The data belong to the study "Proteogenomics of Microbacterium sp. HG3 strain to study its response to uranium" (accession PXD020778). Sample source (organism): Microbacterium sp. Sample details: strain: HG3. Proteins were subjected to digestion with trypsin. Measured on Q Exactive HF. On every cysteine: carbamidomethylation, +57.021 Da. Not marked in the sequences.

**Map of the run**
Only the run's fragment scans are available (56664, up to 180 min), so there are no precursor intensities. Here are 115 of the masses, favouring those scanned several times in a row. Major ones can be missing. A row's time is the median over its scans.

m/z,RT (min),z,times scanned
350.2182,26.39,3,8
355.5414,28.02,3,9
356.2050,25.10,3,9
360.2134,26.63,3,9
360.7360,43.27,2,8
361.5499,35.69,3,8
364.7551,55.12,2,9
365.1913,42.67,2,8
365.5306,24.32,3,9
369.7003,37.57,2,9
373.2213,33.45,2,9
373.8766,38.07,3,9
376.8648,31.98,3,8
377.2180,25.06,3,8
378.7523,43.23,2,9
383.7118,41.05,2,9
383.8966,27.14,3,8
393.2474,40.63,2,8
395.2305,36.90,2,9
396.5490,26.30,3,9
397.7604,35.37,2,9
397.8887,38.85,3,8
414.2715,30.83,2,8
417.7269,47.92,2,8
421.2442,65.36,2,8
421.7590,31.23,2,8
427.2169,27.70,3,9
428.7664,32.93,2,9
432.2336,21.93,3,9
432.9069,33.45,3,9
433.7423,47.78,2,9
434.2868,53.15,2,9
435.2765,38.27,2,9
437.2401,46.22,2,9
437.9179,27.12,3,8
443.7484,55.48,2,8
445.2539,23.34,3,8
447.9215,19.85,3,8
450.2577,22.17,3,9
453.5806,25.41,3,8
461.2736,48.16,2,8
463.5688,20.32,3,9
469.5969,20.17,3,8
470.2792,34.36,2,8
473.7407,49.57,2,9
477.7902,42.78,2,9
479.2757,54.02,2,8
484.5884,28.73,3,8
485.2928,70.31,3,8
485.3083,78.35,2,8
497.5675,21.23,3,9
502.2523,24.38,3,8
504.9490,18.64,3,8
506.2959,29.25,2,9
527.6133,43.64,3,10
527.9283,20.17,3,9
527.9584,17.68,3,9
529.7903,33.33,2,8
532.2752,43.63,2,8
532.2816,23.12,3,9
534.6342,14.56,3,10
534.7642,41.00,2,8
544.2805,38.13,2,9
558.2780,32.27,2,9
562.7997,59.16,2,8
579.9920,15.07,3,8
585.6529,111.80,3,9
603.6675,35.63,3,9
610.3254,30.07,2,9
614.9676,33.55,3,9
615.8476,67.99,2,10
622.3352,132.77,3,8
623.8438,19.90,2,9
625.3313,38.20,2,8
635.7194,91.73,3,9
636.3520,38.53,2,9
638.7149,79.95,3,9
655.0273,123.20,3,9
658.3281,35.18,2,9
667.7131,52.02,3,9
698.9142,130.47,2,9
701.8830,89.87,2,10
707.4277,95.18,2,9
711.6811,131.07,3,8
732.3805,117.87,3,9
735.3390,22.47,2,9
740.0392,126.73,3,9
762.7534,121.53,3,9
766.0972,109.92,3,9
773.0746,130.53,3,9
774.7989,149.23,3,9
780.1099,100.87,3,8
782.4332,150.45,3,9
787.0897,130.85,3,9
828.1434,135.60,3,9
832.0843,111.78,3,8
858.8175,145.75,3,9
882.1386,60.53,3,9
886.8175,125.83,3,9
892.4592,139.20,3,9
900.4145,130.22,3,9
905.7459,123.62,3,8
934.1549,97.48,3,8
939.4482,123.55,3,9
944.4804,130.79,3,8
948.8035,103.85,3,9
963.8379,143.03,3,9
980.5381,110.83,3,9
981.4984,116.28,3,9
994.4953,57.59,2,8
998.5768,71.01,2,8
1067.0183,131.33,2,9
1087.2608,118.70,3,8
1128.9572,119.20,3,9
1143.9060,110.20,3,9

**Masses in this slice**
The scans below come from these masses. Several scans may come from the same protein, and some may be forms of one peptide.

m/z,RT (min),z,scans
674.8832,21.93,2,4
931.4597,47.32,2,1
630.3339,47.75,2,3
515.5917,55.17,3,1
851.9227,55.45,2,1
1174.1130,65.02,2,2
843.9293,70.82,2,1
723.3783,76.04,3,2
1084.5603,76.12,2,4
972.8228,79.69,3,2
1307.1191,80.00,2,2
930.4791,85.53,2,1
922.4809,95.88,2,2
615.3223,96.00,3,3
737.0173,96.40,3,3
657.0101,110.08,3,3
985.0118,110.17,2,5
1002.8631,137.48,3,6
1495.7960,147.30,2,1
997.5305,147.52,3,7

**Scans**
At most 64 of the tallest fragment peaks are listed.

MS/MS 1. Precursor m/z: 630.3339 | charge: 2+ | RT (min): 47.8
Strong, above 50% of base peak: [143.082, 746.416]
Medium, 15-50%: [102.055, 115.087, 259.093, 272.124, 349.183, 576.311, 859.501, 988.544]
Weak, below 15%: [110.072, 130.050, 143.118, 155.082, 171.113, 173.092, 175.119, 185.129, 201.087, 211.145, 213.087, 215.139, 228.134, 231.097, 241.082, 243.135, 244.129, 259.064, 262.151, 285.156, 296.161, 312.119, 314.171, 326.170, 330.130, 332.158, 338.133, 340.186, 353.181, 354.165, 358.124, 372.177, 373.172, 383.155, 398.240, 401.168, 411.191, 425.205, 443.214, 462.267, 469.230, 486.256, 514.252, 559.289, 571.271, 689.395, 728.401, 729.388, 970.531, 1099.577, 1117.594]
Interpretation: AAEELGINISSR 99%
From: DNA-directed RNA polymerase subunit beta (NMQ05_03935, A0ACD4B8C8, Microbacterium maritypicum)
Identified fragments: 175.119 (y1), 262.151 (y2), 349.183 (y3), 462.267 (y4), 576.311 (y5), 689.395 (y6), 746.416 (y7), 859.501 (y8), 988.544 (y9), 1117.594 (y10), 143.082 (b2), 272.124 (b3), 401.168 (b4), 514.252 (b5), 571.271 (b6), 332.158 (y3-NH3), 728.401 (y7-H2O), 729.388 (y7-NH3), 970.531 (y9-H2O), 1099.577 (y10-H2O), 383.155 (b4-H2O), 115.087 (a2), 244.129 (a3), 373.172 (a4), 486.256 (a5), 143.118 (int LG-CO), 171.113 (int LG), 173.092 (int AE-CO), 201.087 (int AE), 215.139 (int EL-CO), 228.134 (int IN), 231.097 (int EE-CO), 241.082 (int EE-H2O), 243.135 (int EL), 259.093 (int EE), 285.156 (int GIN), 312.119 (int AEE-H2O), 330.130 (int AEE), 354.165 (int EEL-H2O), 372.177 (int EEL), 398.240 (int LGIN), 443.214 (int AEEL), 102.055 (imm(E))

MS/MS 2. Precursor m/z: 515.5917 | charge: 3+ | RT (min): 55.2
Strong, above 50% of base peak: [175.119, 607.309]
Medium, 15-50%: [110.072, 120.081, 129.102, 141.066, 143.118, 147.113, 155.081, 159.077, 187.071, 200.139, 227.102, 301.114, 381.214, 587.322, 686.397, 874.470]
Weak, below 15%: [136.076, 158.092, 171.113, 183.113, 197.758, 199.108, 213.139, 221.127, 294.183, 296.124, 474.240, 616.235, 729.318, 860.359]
Interpretation: GENIQEPGIPESFK 99%
From: DNA-directed RNA polymerase subunit beta (NMQ05_03935, A0ACD4B8C8, Microbacterium maritypicum)
Identified fragments: 147.113 (y1), 294.183 (y2), 381.214 (y3), 607.309 (y5), 874.470 (y8), 187.071 (b2), 301.114 (b3), 129.102 (y1-H2O), 159.077 (a2), 143.118 (int GI-CO), 155.081 (int PG), 171.113 (int GI), 199.108 (int EP-CO), 227.102 (int EP), 120.081 (imm(F))

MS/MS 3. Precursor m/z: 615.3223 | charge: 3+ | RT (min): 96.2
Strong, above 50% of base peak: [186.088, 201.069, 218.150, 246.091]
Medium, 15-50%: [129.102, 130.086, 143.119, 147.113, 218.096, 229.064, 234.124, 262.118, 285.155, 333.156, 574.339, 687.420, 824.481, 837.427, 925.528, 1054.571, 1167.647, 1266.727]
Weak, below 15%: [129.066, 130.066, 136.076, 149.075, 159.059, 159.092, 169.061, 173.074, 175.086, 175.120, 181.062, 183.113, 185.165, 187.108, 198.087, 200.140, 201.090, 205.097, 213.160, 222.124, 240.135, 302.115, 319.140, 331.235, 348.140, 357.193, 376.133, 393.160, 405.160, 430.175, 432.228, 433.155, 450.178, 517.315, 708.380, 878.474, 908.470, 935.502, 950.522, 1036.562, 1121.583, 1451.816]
Interpretation: MNFGQVLETHLGWIAK 99%
From: DNA-directed RNA polymerase subunit beta (NMQ05_03935, A0ACD4B8C8, Microbacterium maritypicum)
Identified fragments: 147.113 (y1), 218.150 (y2), 331.235 (y3), 517.315 (y4), 574.339 (y5), 687.420 (y6), 824.481 (y7), 925.528 (y8), 1054.571 (y9), 1167.647 (y10), 1266.727 (y11), 1451.816 (y13), 246.091 (b2), 393.160 (b3), 450.178 (b4), 129.102 (y1-H2O), 130.086 (y1-NH3), 200.140 (y2-H2O), 1036.562 (y9-H2O), 229.064 (b2-NH3), 376.133 (b3-NH3), 433.155 (b4-NH3), 218.096 (a2), 185.165 (int VL-CO), 186.088 (int GQ), 205.097 (int FG), 213.160 (int VL), 234.124 (int NF-CO), 262.118 (int NF), 285.155 (int GQV), 319.140 (int NFG), 333.156 (int FGQ), 357.193 (int LGW), 432.228 (int FGQV), 159.092 (imm(W))

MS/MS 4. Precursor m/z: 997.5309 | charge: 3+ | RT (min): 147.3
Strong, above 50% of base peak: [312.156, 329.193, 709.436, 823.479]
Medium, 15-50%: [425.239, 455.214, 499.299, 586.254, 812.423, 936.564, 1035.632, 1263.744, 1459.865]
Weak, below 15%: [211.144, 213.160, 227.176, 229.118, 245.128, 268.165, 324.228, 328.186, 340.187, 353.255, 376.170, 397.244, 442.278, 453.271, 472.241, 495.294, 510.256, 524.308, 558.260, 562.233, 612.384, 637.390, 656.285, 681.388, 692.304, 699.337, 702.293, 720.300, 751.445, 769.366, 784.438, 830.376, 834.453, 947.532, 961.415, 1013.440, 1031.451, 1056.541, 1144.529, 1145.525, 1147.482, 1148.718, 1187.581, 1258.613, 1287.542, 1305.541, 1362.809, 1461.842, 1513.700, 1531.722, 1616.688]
Interpretation: ILPIEDMPFMADGTPVDIVLNPLGIPGR 99%
From: DNA-directed RNA polymerase subunit beta (NMQ05_03935, A0ACD4B8C8, Microbacterium maritypicum)
Identified fragments: 329.193 (y3), 442.278 (y4), 499.299 (y5), 612.384 (y6), 709.436 (y7), 823.479 (y8), 936.564 (y9), 1035.632 (y10), 1148.718 (y11), 1263.744 (y12), 1362.809 (y13), 1459.865 (y14), 227.176 (b2), 324.228 (b3), 681.388 (b6), 812.423 (b7), 1056.541 (b9), 1187.581 (b10), 1258.613 (b11), 1531.722 (b14), 1513.700 (b14-H2O), 211.144 (int LP), 213.160 (int IV), 229.118 (int DI), 245.128 (int PF), 268.165 (int PLG), 312.156 (int PVD), 328.186 (int VDI), 340.187 (int PIE), 376.170 (int MPF), 425.239 (int PVDI), 453.271 (int LPIE), 455.214 (int PIED), 524.308 (int PVDIV), 562.233 (int PFMAD), 586.254 (int PIEDM), 637.390 (int PVDIVL)

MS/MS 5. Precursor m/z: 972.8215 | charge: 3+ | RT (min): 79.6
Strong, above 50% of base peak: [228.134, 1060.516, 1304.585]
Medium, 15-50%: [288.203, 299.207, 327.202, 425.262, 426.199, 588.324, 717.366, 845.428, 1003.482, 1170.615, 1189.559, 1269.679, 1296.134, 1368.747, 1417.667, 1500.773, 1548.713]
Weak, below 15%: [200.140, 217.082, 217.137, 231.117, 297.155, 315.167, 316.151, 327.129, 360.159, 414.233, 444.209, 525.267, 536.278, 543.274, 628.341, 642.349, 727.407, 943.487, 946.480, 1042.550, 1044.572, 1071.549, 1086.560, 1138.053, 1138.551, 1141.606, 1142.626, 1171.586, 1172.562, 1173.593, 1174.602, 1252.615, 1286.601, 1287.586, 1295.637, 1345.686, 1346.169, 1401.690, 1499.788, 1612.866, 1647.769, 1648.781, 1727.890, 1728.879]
Interpretation: AGVVSEVSADRVVVMLDEGGTQEYHLR 99%
From: DNA-directed RNA polymerase subunit beta (NMQ05_03935, A0ACD4B8C8, Microbacterium maritypicum)
Identified fragments: 288.203 (y2), 425.262 (y3), 588.324 (y4), 717.366 (y5), 845.428 (y6), 946.480 (y7), 1003.482 (y8), 1060.516 (y9), 1189.559 (y10), 1304.585 (y11), 1417.667 (y12), 1548.713 (y13), 1647.769 (y14), 1138.053 (y20²⁺), 1295.637 (y23²⁺), 228.134 (b3), 327.202 (b4), 414.233 (b5), 543.274 (b6), 642.349 (b7), 1071.549 (b11), 536.278 (b11²⁺), 1170.615 (b12), 1269.679 (b13), 1368.747 (b14), 1499.788 (b15), 1612.866 (b16), 1727.890 (b17), 525.267 (b6-H2O), 200.140 (a3), 299.207 (a4), 217.082 (int SE), 231.117 (int VM), 316.151 (int VSE), 360.159 (int MLD), 1138.551 (y20²⁺ 13C), 1296.134 (y23²⁺ 13C), 1648.781 (y14 13C), 1728.879 (b17 13C)

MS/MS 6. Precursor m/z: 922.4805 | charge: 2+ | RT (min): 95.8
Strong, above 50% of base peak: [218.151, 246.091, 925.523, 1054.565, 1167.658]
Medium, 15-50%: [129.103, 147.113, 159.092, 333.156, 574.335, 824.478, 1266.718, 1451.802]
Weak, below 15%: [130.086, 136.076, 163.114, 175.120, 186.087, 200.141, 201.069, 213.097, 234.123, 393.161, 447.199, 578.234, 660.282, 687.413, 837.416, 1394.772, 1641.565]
The same neutral mass as scan 3, in a different charge state and at about the same time. Shared peaks include scan 3's y5, y6, y7, y8, y9, y10, y11 and y13.
Interpretation: MNFGQVLETHLGWIAK 99%
From: DNA-directed RNA polymerase subunit beta (NMQ05_03935, A0ACD4B8C8, Microbacterium maritypicum)
Identified fragments: 147.113 (y1), 218.151 (y2), 574.335 (y5), 687.413 (y6), 824.478 (y7), 925.523 (y8), 1054.565 (y9), 1167.658 (y10), 1266.718 (y11), 1394.772 (y12), 1451.802 (y13), 246.091 (b2), 393.161 (b3), 578.234 (b5), 129.103 (y1-H2O), 130.086 (y1-NH3), 200.141 (y2-H2O), 660.282 (b6-NH3), 186.087 (int GQ), 333.156 (int FGQ), 447.199 (int NFGQ), 159.092 (imm(W))

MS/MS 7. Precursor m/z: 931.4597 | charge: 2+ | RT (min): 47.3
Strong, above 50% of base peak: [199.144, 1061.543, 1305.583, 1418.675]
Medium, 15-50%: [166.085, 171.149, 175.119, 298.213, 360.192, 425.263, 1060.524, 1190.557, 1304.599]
Compared with scan 5, this peptide measures about 1054.54 Da lighter. Shared peaks include scan 5's y3, y9 and y11.
Interpretation: VVVM[Oxidation]LDEGGTQEYHLR 90%
From: DNA-directed RNA polymerase subunit beta (NMQ05_03935, A0ACD4B8C8, Microbacterium maritypicum)
Identified fragments: 175.119 (y1), 425.263 (y3), 1060.524 (y9), 1304.599 (y11), 199.144 (b2), 298.213 (b3), 171.149 (a2)

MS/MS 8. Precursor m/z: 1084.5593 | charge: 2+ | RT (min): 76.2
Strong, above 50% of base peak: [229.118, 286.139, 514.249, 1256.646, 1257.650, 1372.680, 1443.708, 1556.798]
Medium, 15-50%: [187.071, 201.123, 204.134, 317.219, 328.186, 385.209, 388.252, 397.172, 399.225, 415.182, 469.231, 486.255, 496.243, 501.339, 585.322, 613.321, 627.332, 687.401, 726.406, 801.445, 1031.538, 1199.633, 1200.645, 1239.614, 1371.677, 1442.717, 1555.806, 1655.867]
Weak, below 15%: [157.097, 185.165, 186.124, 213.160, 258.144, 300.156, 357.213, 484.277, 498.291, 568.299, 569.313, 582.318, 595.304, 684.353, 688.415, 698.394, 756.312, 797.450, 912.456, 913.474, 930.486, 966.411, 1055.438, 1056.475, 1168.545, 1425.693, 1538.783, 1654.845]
Interpretation: VEVGEVIADGPATENGELALGK 99%
From: DNA-directed RNA polymerase subunit beta (NMQ05_03935, A0ACD4B8C8, Microbacterium maritypicum)
Identified fragments: 204.134 (y2), 317.219 (y3), 388.252 (y4), 501.339 (y5), 687.401 (y7), 801.445 (y8), 930.486 (y9), 1031.538 (y10), 1199.633 (y12), 1256.646 (y13), 1371.677 (y14), 1442.717 (y15), 1555.806 (y16), 1654.845 (y17), 229.118 (b2), 328.186 (b3), 385.209 (b4), 514.249 (b5), 613.321 (b6), 726.406 (b7), 797.450 (b8), 912.456 (b9), 186.124 (y2-H2O), 913.474 (y9-NH3), 1239.614 (y13-NH3), 1425.693 (y15-NH3), 1538.783 (y16-NH3), 496.243 (b5-H2O), 595.304 (b6-H2O), 201.123 (a2), 357.213 (a4), 486.255 (a5), 585.322 (a6), 157.097 (int VG), 185.165 (int VI-CO), 187.071 (int GE), 213.160 (int VI), 286.139 (int EVG), 300.156 (int IAD), 399.225 (int GEVI), 415.182 (int EVGE), 1200.645 (y12 13C), 1257.650 (y13 13C), 1372.680 (y14 13C)

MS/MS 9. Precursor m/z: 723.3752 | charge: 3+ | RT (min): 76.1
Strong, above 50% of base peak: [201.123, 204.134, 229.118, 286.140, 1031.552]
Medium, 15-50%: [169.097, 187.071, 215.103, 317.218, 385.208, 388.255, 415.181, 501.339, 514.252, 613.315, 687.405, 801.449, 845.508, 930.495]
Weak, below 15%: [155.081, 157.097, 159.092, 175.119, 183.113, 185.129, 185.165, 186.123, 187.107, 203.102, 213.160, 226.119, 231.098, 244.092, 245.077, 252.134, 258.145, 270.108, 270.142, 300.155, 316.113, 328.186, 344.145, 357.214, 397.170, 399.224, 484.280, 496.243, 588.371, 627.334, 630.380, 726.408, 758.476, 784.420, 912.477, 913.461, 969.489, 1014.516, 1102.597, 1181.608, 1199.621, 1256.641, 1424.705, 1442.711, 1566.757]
Same neutral mass as scan 8, at another charge and at about the same time. The peaks in common include that scan's y5, y7, y8, y9, y10, y12, y13 and y15.
Interpretation: VEVGEVIADGPATENGELALGK 99%
From: DNA-directed RNA polymerase subunit beta (NMQ05_03935, A0ACD4B8C8, Microbacterium maritypicum)
Identified fragments: 204.134 (y2), 317.218 (y3), 388.255 (y4), 501.339 (y5), 630.380 (y6), 687.405 (y7), 801.449 (y8), 930.495 (y9), 1031.552 (y10), 1199.621 (y12), 1256.641 (y13), 1442.711 (y15), 229.118 (b2), 328.186 (b3), 385.208 (b4), 514.252 (b5), 613.315 (b6), 726.408 (b7), 912.477 (b9), 969.489 (b10), 186.123 (y2-H2O), 187.107 (y2-NH3), 784.420 (y8-NH3), 913.461 (y9-NH3), 1014.516 (y10-NH3), 1181.608 (y12-H2O), 1424.705 (y15-H2O), 496.243 (b5-H2O), 201.123 (a2), 357.214 (a4), 155.081 (int GP), 157.097 (int VG), 169.097 (int PA), 185.129 (int IA), 185.165 (int VI-CO), 187.071 (int GE), 203.102 (int TE-CO), 213.160 (int VI), 226.119 (int GPA), 231.098 (int TE), 244.092 (int EN), 270.108 (int DGP), 286.140 (int EVG), 300.155 (int IAD), 399.224 (int GEVI), 415.181 (int EVGE)

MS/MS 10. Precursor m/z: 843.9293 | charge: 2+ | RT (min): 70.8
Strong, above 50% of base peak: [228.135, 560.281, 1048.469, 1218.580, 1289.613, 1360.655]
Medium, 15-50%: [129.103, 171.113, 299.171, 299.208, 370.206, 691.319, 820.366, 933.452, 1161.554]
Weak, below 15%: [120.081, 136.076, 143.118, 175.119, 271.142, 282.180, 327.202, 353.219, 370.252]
Interpretation: VAGVAAGLDLEMPSSGGR 99%
Identified fragments: 175.119 (y1), 560.281 (y6), 691.319 (y7), 820.366 (y8), 933.452 (y9), 1048.469 (y10), 1161.554 (y11), 1218.580 (y12), 1289.613 (y13), 1360.655 (y14), 171.113 (b2), 228.135 (b3), 327.202 (b4), 143.118 (a2), 299.208 (a4), 299.171 (int AGVA)

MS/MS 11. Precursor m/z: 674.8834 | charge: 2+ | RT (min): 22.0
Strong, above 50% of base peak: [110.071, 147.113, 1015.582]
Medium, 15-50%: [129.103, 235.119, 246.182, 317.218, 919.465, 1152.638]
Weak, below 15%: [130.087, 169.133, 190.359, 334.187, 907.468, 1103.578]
Interpretation: VPHGEQGTIIAVK 99%
From: DNA-directed RNA polymerase subunit beta (NMQ05_03935, A0ACD4B8C8, Microbacterium maritypicum)
Identified fragments: 147.113 (y1), 246.182 (y2), 317.218 (y3), 1015.582 (y10), 1152.638 (y11), 334.187 (b3), 919.465 (b9), 1103.578 (b11), 129.103 (y1-H2O), 130.087 (y1-NH3), 169.133 (a2), 235.119 (int PH), 110.071 (imm(H))

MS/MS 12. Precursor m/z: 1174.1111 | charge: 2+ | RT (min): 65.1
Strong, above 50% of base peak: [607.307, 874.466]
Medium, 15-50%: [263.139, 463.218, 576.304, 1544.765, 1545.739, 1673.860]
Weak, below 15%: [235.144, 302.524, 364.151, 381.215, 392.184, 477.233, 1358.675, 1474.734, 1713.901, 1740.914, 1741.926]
Compared with scan 2, the neutral mass is about 802.45 Da heavier. The peaks in common include that scan's y3, y5 and y8.
Interpretation: VYEAIVKGENIQEPGIPESFK 90%
From: DNA-directed RNA polymerase subunit beta (NMQ05_03935, A0ACD4B8C8, Microbacterium maritypicum)
Identified fragments: 381.215 (y3), 607.307 (y5), 874.466 (y8), 1544.765 (y14), 263.139 (b2), 392.184 (b3), 463.218 (b4), 576.304 (b5), 1740.914 (b16), 235.144 (a2), 364.151 (int YEA), 477.233 (int YEAI), 1741.926 (b16 13C)

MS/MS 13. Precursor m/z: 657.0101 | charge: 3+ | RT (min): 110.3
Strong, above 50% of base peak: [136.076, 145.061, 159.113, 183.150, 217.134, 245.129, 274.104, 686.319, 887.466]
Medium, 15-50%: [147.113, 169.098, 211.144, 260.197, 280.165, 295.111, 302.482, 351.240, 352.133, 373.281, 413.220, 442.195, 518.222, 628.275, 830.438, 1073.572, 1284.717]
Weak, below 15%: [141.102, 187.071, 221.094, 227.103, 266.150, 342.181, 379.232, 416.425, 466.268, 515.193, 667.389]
Interpretation: SGEPFPAPISVGYMYILK 99%
From: DNA-directed RNA polymerase subunit beta (NMQ05_03935, A0ACD4B8C8, Microbacterium maritypicum)
Identified fragments: 147.113 (y1), 260.197 (y2), 373.281 (y3), 667.389 (y5), 887.466 (y7), 1073.572 (y9), 145.061 (b2), 274.104 (b3), 518.222 (b5), 686.319 (b7), 141.102 (int PA-CO), 169.098 (int PA), 183.150 (int PI-CO), 187.071 (int GE), 211.144 (int PI), 217.134 (int PF-CO), 221.094 (int GY), 227.103 (int EP), 245.129 (int PF), 266.150 (int PAP), 295.111 (int YM), 342.181 (int PFP), 352.133 (int GYM), 379.232 (int PAPI), 413.220 (int PFPA), 466.268 (int PAPIS), 515.193 (int GYMY), 136.076 (imm(Y))

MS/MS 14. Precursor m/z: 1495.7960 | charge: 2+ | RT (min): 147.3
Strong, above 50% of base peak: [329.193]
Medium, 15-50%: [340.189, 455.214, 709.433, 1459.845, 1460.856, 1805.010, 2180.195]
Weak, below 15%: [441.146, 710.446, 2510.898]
The same neutral mass as scan 4, at another charge and at about the same time. Shared peaks include that scan's y3, y7 and y14.
Interpretation: ILPIEDMPFMADGTPVDIVLNPLGIPGR 60%
From: DNA-directed RNA polymerase subunit beta (NMQ05_03935, A0ACD4B8C8, Microbacterium maritypicum), if the peptide is right
Identified fragments: 329.193 (y3), 709.433 (y7), 1459.845 (y14), 340.189 (int PIE), 455.214 (int PIED), 1460.856 (y14 13C)

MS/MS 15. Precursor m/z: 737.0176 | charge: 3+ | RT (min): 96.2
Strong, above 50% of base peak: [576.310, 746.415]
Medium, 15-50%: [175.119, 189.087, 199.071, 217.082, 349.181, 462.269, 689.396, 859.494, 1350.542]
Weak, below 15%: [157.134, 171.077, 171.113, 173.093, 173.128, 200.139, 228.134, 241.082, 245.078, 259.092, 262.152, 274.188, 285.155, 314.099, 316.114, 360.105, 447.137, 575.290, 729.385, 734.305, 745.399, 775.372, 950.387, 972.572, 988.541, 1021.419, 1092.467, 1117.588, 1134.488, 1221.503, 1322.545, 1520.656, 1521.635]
Relative to scan 1, this peptide measures about 949.38 Da heavier. Recurring here: that scan's y3, y4, y5, y6, y7, y8, y9 and y10. Shifted by that mass: that scan's b2 to 1092.467 (b10 here), b3 to 1221.503 (b11 here), b4 to 1350.542 (b12 here), b6 to 1520.656 (b14 here).
Interpretation: DTDDEAFRAAEELGINISSR 99%
From: DNA-directed RNA polymerase subunit beta (NMQ05_03935, A0ACD4B8C8, Microbacterium maritypicum)
Identified fragments: 175.119 (y1), 262.152 (y2), 349.181 (y3), 462.269 (y4), 576.310 (y5), 689.396 (y6), 746.415 (y7), 859.494 (y8), 988.541 (y9), 1117.588 (y10), 217.082 (b2), 447.137 (b4), 950.387 (b8), 1021.419 (b9), 1092.467 (b10), 1221.503 (b11), 1350.542 (b12), 1520.656 (b14), 729.385 (y7-NH3), 199.071 (b2-H2O), 314.099 (b3-H2O), 189.087 (a2), 1322.545 (a12), 171.113 (int LG), 200.139 (int IN-CO), 228.134 (int IN), 241.082 (int EE-H2O), 245.078 (int DE), 259.092 (int EE), 285.155 (int GIN), 316.114 (int DEA), 360.105 (int DDE)

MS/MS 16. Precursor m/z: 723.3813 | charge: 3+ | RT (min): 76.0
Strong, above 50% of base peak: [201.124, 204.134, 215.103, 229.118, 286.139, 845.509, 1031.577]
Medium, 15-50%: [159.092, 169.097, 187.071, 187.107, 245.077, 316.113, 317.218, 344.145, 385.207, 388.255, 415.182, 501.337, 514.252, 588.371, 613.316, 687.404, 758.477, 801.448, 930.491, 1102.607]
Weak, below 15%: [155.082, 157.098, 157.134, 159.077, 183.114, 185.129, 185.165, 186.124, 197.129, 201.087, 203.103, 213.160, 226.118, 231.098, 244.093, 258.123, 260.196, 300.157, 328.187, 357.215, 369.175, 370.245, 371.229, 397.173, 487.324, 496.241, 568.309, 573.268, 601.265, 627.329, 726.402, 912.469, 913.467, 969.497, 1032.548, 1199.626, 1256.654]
The same neutral mass as scan 8, in a different charge state and at about the same time. Shared peaks include that scan's y3, y4, y5, y7, y8, y9, y12 and y13.
Interpretation: VEVGEVIADGPATENGELALGK 90%
From: DNA-directed RNA polymerase subunit beta (NMQ05_03935, A0ACD4B8C8, Microbacterium maritypicum)
Identified fragments: 204.134 (y2), 317.218 (y3), 388.255 (y4), 501.337 (y5), 687.404 (y7), 801.448 (y8), 930.491 (y9), 1199.626 (y12), 1256.654 (y13), 229.118 (b2), 328.187 (b3), 385.207 (b4), 514.252 (b5), 613.316 (b6), 726.402 (b7), 912.469 (b9), 969.497 (b10), 186.124 (y2-H2O), 187.107 (y2-NH3), 370.245 (y4-H2O), 371.229 (y4-NH3), 913.467 (y9-NH3), 496.241 (b5-H2O), 201.124 (a2), 357.215 (a4), 226.118 (int GPA), 244.093 (int ADG), 286.139 (int EVG), 300.157 (int IAD), 415.182 (int EVGE)

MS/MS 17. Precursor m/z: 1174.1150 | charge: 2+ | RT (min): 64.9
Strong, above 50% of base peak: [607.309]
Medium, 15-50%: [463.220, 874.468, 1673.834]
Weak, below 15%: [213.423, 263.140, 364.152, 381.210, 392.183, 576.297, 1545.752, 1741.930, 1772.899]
Same precursor as scan 12 and at about the same time. Recurring here: that scan's b2, b3, b4, y3, y5 and y8.
Interpretation: VYEAIVKGENIQEPGIPESFK 90%
From: DNA-directed RNA polymerase subunit beta (NMQ05_03935, A0ACD4B8C8, Microbacterium maritypicum)
Identified fragments: 381.210 (y3), 607.309 (y5), 874.468 (y8), 263.140 (b2), 392.183 (b3), 463.220 (b4), 364.152 (int YEA)

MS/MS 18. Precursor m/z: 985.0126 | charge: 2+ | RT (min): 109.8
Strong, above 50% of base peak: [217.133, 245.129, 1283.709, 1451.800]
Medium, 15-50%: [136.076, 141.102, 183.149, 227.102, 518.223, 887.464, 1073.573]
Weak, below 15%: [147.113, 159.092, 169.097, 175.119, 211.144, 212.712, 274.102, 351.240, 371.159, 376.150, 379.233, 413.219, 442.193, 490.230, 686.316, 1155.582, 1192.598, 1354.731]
The same neutral mass as scan 13, in a different charge state and at about the same time. Recurring here: scan 13's b3, b5, b7, y1, y7 and y9.
Interpretation: SGEPFPAPISVGYMYILK 90%
From: DNA-directed RNA polymerase subunit beta (NMQ05_03935, A0ACD4B8C8, Microbacterium maritypicum)
Identified fragments: 147.113 (y1), 887.464 (y7), 1073.573 (y9), 1283.709 (y11), 1354.731 (y12), 1451.800 (y13), 274.102 (b3), 371.159 (b4), 518.223 (b5), 686.316 (b7), 490.230 (a5), 141.102 (int PA-CO), 169.097 (int PA), 183.149 (int PI-CO), 211.144 (int PI), 217.133 (int PF-CO), 227.102 (int EP), 245.129 (int PF), 379.233 (int PAPI), 413.219 (int PFPA), 136.076 (imm(Y))

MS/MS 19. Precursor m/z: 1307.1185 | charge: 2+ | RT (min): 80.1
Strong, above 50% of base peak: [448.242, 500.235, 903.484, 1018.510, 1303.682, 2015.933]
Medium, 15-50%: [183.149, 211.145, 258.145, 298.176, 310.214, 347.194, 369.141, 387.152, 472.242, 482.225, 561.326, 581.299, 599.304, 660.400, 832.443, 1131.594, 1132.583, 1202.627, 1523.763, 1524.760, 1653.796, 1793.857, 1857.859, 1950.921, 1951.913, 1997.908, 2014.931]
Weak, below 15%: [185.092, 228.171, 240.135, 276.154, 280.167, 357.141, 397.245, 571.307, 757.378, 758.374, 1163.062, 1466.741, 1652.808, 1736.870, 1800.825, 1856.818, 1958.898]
Interpretation: SDSPLVGTGM[Oxidation]EGYTAIDAGDVITAEK 50%; else SDSPLVGTGM[Oxidation]EGYTAIDAGDVLTAEK 50%
From: DNA-directed RNA polymerase subunit beta (NMQ05_03935, A0ACD4B8C8, Microbacterium maritypicum)
Identified fragments under the best match: 276.154 (y2), 347.194 (y3), 448.242 (y4), 561.326 (y5), 660.400 (y6), 832.443 (y8), 903.484 (y9), 1018.510 (y10), 1131.594 (y11), 1202.627 (y12), 1303.682 (y13), 1466.741 (y14), 1523.763 (y15), 1652.808 (y16), 2014.931 (y20), 387.152 (b4), 500.235 (b5), 599.304 (b6), 757.378 (b8), 258.145 (y2-H2O), 1997.908 (y20-NH3), 369.141 (b4-H2O), 482.225 (b5-H2O), 581.299 (b6-H2O), 472.242 (a5), 571.307 (a6), 183.149 (int PL-CO), 185.092 (int SP), 211.145 (int PL), 280.167 (int SPL-H2O), 298.176 (int SPL), 310.214 (int PLV), 397.245 (int SPLV), 1524.760 (y15 13C), 2015.933 (y20 13C)

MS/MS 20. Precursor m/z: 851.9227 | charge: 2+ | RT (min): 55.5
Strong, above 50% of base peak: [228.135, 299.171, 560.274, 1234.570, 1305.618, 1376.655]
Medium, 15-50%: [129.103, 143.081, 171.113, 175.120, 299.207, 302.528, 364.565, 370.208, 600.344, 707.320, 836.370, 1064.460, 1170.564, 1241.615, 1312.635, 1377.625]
Compared with scan 10, this peptide measures about 15.99 Da heavier. Shared peaks include scan 10's b2, b3, y1 and y6. Shifted by that mass: that scan's y7 to 707.320, y8 to 836.370, y10 to 1064.460, y12 to 1234.570, y13 to 1305.618.
Interpretation: VAGVAAGLDLEM[Oxidation]PSSGGR 99%
Identified fragments: 175.120 (y1), 560.274 (y6), 707.320 (y7), 836.370 (y8), 1064.460 (y10), 1234.570 (y12), 1305.618 (y13), 1376.655 (y14), 171.113 (b2), 228.135 (b3), 1241.615 (y13-CH4SO), 143.081 (int AA), 299.171 (int AGVA)

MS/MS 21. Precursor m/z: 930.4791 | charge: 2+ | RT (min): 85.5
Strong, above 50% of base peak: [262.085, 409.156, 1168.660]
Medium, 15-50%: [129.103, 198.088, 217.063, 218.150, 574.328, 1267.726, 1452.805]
Compared with scan 6, the neutral mass is about 16.00 Da heavier. Shared peaks include that scan's y2 and y5. Shifted by that mass: that scan's b2 to 262.085, b3 to 409.156.
Interpretation: M[Oxidation]NFGQVLETHLGWIAK 90%
From: DNA-directed RNA polymerase subunit beta (NMQ05_03935, A0ACD4B8C8, Microbacterium maritypicum)
Identified fragments: 218.150 (y2), 574.328 (y5), 262.085 (b2), 409.156 (b3), 129.103 (y1-H2O), 198.088 (b2-CH4SO)

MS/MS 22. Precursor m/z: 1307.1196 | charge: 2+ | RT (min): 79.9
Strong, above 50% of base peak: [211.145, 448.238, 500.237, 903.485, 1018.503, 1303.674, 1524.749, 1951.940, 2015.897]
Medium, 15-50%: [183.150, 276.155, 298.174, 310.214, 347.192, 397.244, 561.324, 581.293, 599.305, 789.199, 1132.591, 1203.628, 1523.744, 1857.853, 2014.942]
Interpretation: SDSPLVGTGM[Oxidation]EGYTAIDAGDVITAEK 45%; else SDSPLVGTGM[Oxidation]EGYTAIDAGDVLTAEK 45%
From: DNA-directed RNA polymerase subunit beta (NMQ05_03935, A0ACD4B8C8, Microbacterium maritypicum)
Identified fragments under the best match: 276.155 (y2), 347.192 (y3), 448.238 (y4), 561.324 (y5), 903.485 (y9), 1018.503 (y10), 1303.674 (y13), 1523.744 (y15), 2014.942 (y20), 500.237 (b5), 599.305 (b6), 581.293 (b6-H2O), 183.150 (int PL-CO), 211.145 (int PL), 298.174 (int SPL), 310.214 (int PLV), 397.244 (int SPLV)

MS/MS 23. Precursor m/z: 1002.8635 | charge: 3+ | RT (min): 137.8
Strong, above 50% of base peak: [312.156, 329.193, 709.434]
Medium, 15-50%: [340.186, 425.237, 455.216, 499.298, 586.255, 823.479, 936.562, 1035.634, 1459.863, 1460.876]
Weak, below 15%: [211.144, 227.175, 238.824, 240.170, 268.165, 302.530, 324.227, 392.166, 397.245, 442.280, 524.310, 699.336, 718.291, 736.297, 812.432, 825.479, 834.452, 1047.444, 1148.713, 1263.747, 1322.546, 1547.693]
Compared with scan 4, the neutral mass is about 16.00 Da heavier. The peaks in common include scan 4's y5, y7, y8, y9, y10, y11, y12 and y14.
Interpretation: ILPIEDMPFM[Oxidation]ADGTPVDIVLNPLGIPGR 80%; else ILPIEDM[Oxidation]PFMADGTPVDIVLNPLGIPGR 10%
From: DNA-directed RNA polymerase subunit beta (NMQ05_03935, A0ACD4B8C8, Microbacterium maritypicum)
Identified fragments under the best match: 329.193 (y3), 442.280 (y4), 499.298 (y5), 709.434 (y7), 823.479 (y8), 936.562 (y9), 1035.634 (y10), 1148.713 (y11), 1263.747 (y12), 1459.863 (y14), 227.175 (b2), 324.227 (b3), 211.144 (int LP), 268.165 (int PLG), 312.156 (int PVD), 340.186 (int PIE), 392.166 (int PFM[Oxidation]), 425.237 (int PVDI), 455.216 (int PIED), 524.310 (int PVDIV), 586.255 (int PIEDM), 1460.876 (y14 13C)

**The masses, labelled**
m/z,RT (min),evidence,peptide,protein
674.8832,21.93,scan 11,VPHGEQGTIIAVK,DNA-directed RNA polymerase subunit beta (A0ACD4B8C8)
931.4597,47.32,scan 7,VVVM[Oxidation]LDEGGTQEYHLR,DNA-directed RNA polymerase subunit beta (A0ACD4B8C8)
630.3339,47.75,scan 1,AAEELGINISSR,DNA-directed RNA polymerase subunit beta (A0ACD4B8C8)
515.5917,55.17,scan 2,GENIQEPGIPESFK,DNA-directed RNA polymerase subunit beta (A0ACD4B8C8)
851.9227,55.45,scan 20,VAGVAAGLDLEM[Oxidation]PSSGGR,-
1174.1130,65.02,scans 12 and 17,VYEAIVKGENIQEPGIPESFK,DNA-directed RNA polymerase subunit beta (A0ACD4B8C8)
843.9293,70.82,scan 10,VAGVAAGLDLEMPSSGGR,-
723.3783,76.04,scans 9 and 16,VEVGEVIADGPATENGELALGK,DNA-directed RNA polymerase subunit beta (A0ACD4B8C8)
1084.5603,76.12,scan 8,VEVGEVIADGPATENGELALGK,DNA-directed RNA polymerase subunit beta (A0ACD4B8C8)
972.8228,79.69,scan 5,AGVVSEVSADRVVVMLDEGGTQEYHLR,DNA-directed RNA polymerase subunit beta (A0ACD4B8C8)
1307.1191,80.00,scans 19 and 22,SDSPLVGTGM[Oxidation]EGYTAIDAGDVITAEK (I or L uncertain),DNA-directed RNA polymerase subunit beta (A0ACD4B8C8)
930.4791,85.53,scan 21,M[Oxidation]NFGQVLETHLGWIAK,DNA-directed RNA polymerase subunit beta (A0ACD4B8C8)
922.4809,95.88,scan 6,MNFGQVLETHLGWIAK,DNA-directed RNA polymerase subunit beta (A0ACD4B8C8)
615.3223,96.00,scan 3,MNFGQVLETHLGWIAK,DNA-directed RNA polymerase subunit beta (A0ACD4B8C8)
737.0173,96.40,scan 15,DTDDEAFRAAEELGINISSR,DNA-directed RNA polymerase subunit beta (A0ACD4B8C8)
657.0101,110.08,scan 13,SGEPFPAPISVGYMYILK,DNA-directed RNA polymerase subunit beta (A0ACD4B8C8)
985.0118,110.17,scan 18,SGEPFPAPISVGYMYILK,DNA-directed RNA polymerase subunit beta (A0ACD4B8C8)
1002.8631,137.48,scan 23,ILPIEDMPFM[Oxidation]ADGTPVDIVLNPLGIPGR (site uncertain),DNA-directed RNA polymerase subunit beta (A0ACD4B8C8)
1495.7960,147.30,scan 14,ILPIEDMPFMADGTPVDIVLNPLGIPGR (uncertain),"DNA-directed RNA polymerase subunit beta (A0ACD4B8C8), if the peptide is right"
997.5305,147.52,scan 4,ILPIEDMPFMADGTPVDIVLNPLGIPGR,DNA-directed RNA polymerase subunit beta (A0ACD4B8C8)

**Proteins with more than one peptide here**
- Scans 1, 2, 3, 4, 5, 6, 7, 8, 9, 11, 12, 13, 15, 16, 17, 18, 19, 21, 22 and 23: 12 peptides of DNA-directed RNA polymerase subunit beta (NMQ05_03935, A0ACD4B8C8, Microbacterium maritypicum). These scans cover residues 613-665, 688-709, 831-843, 891-934, 1005-1022, 1092-1112 and 1139-1158 of its 1167 residues. Scan 14 may belong here too.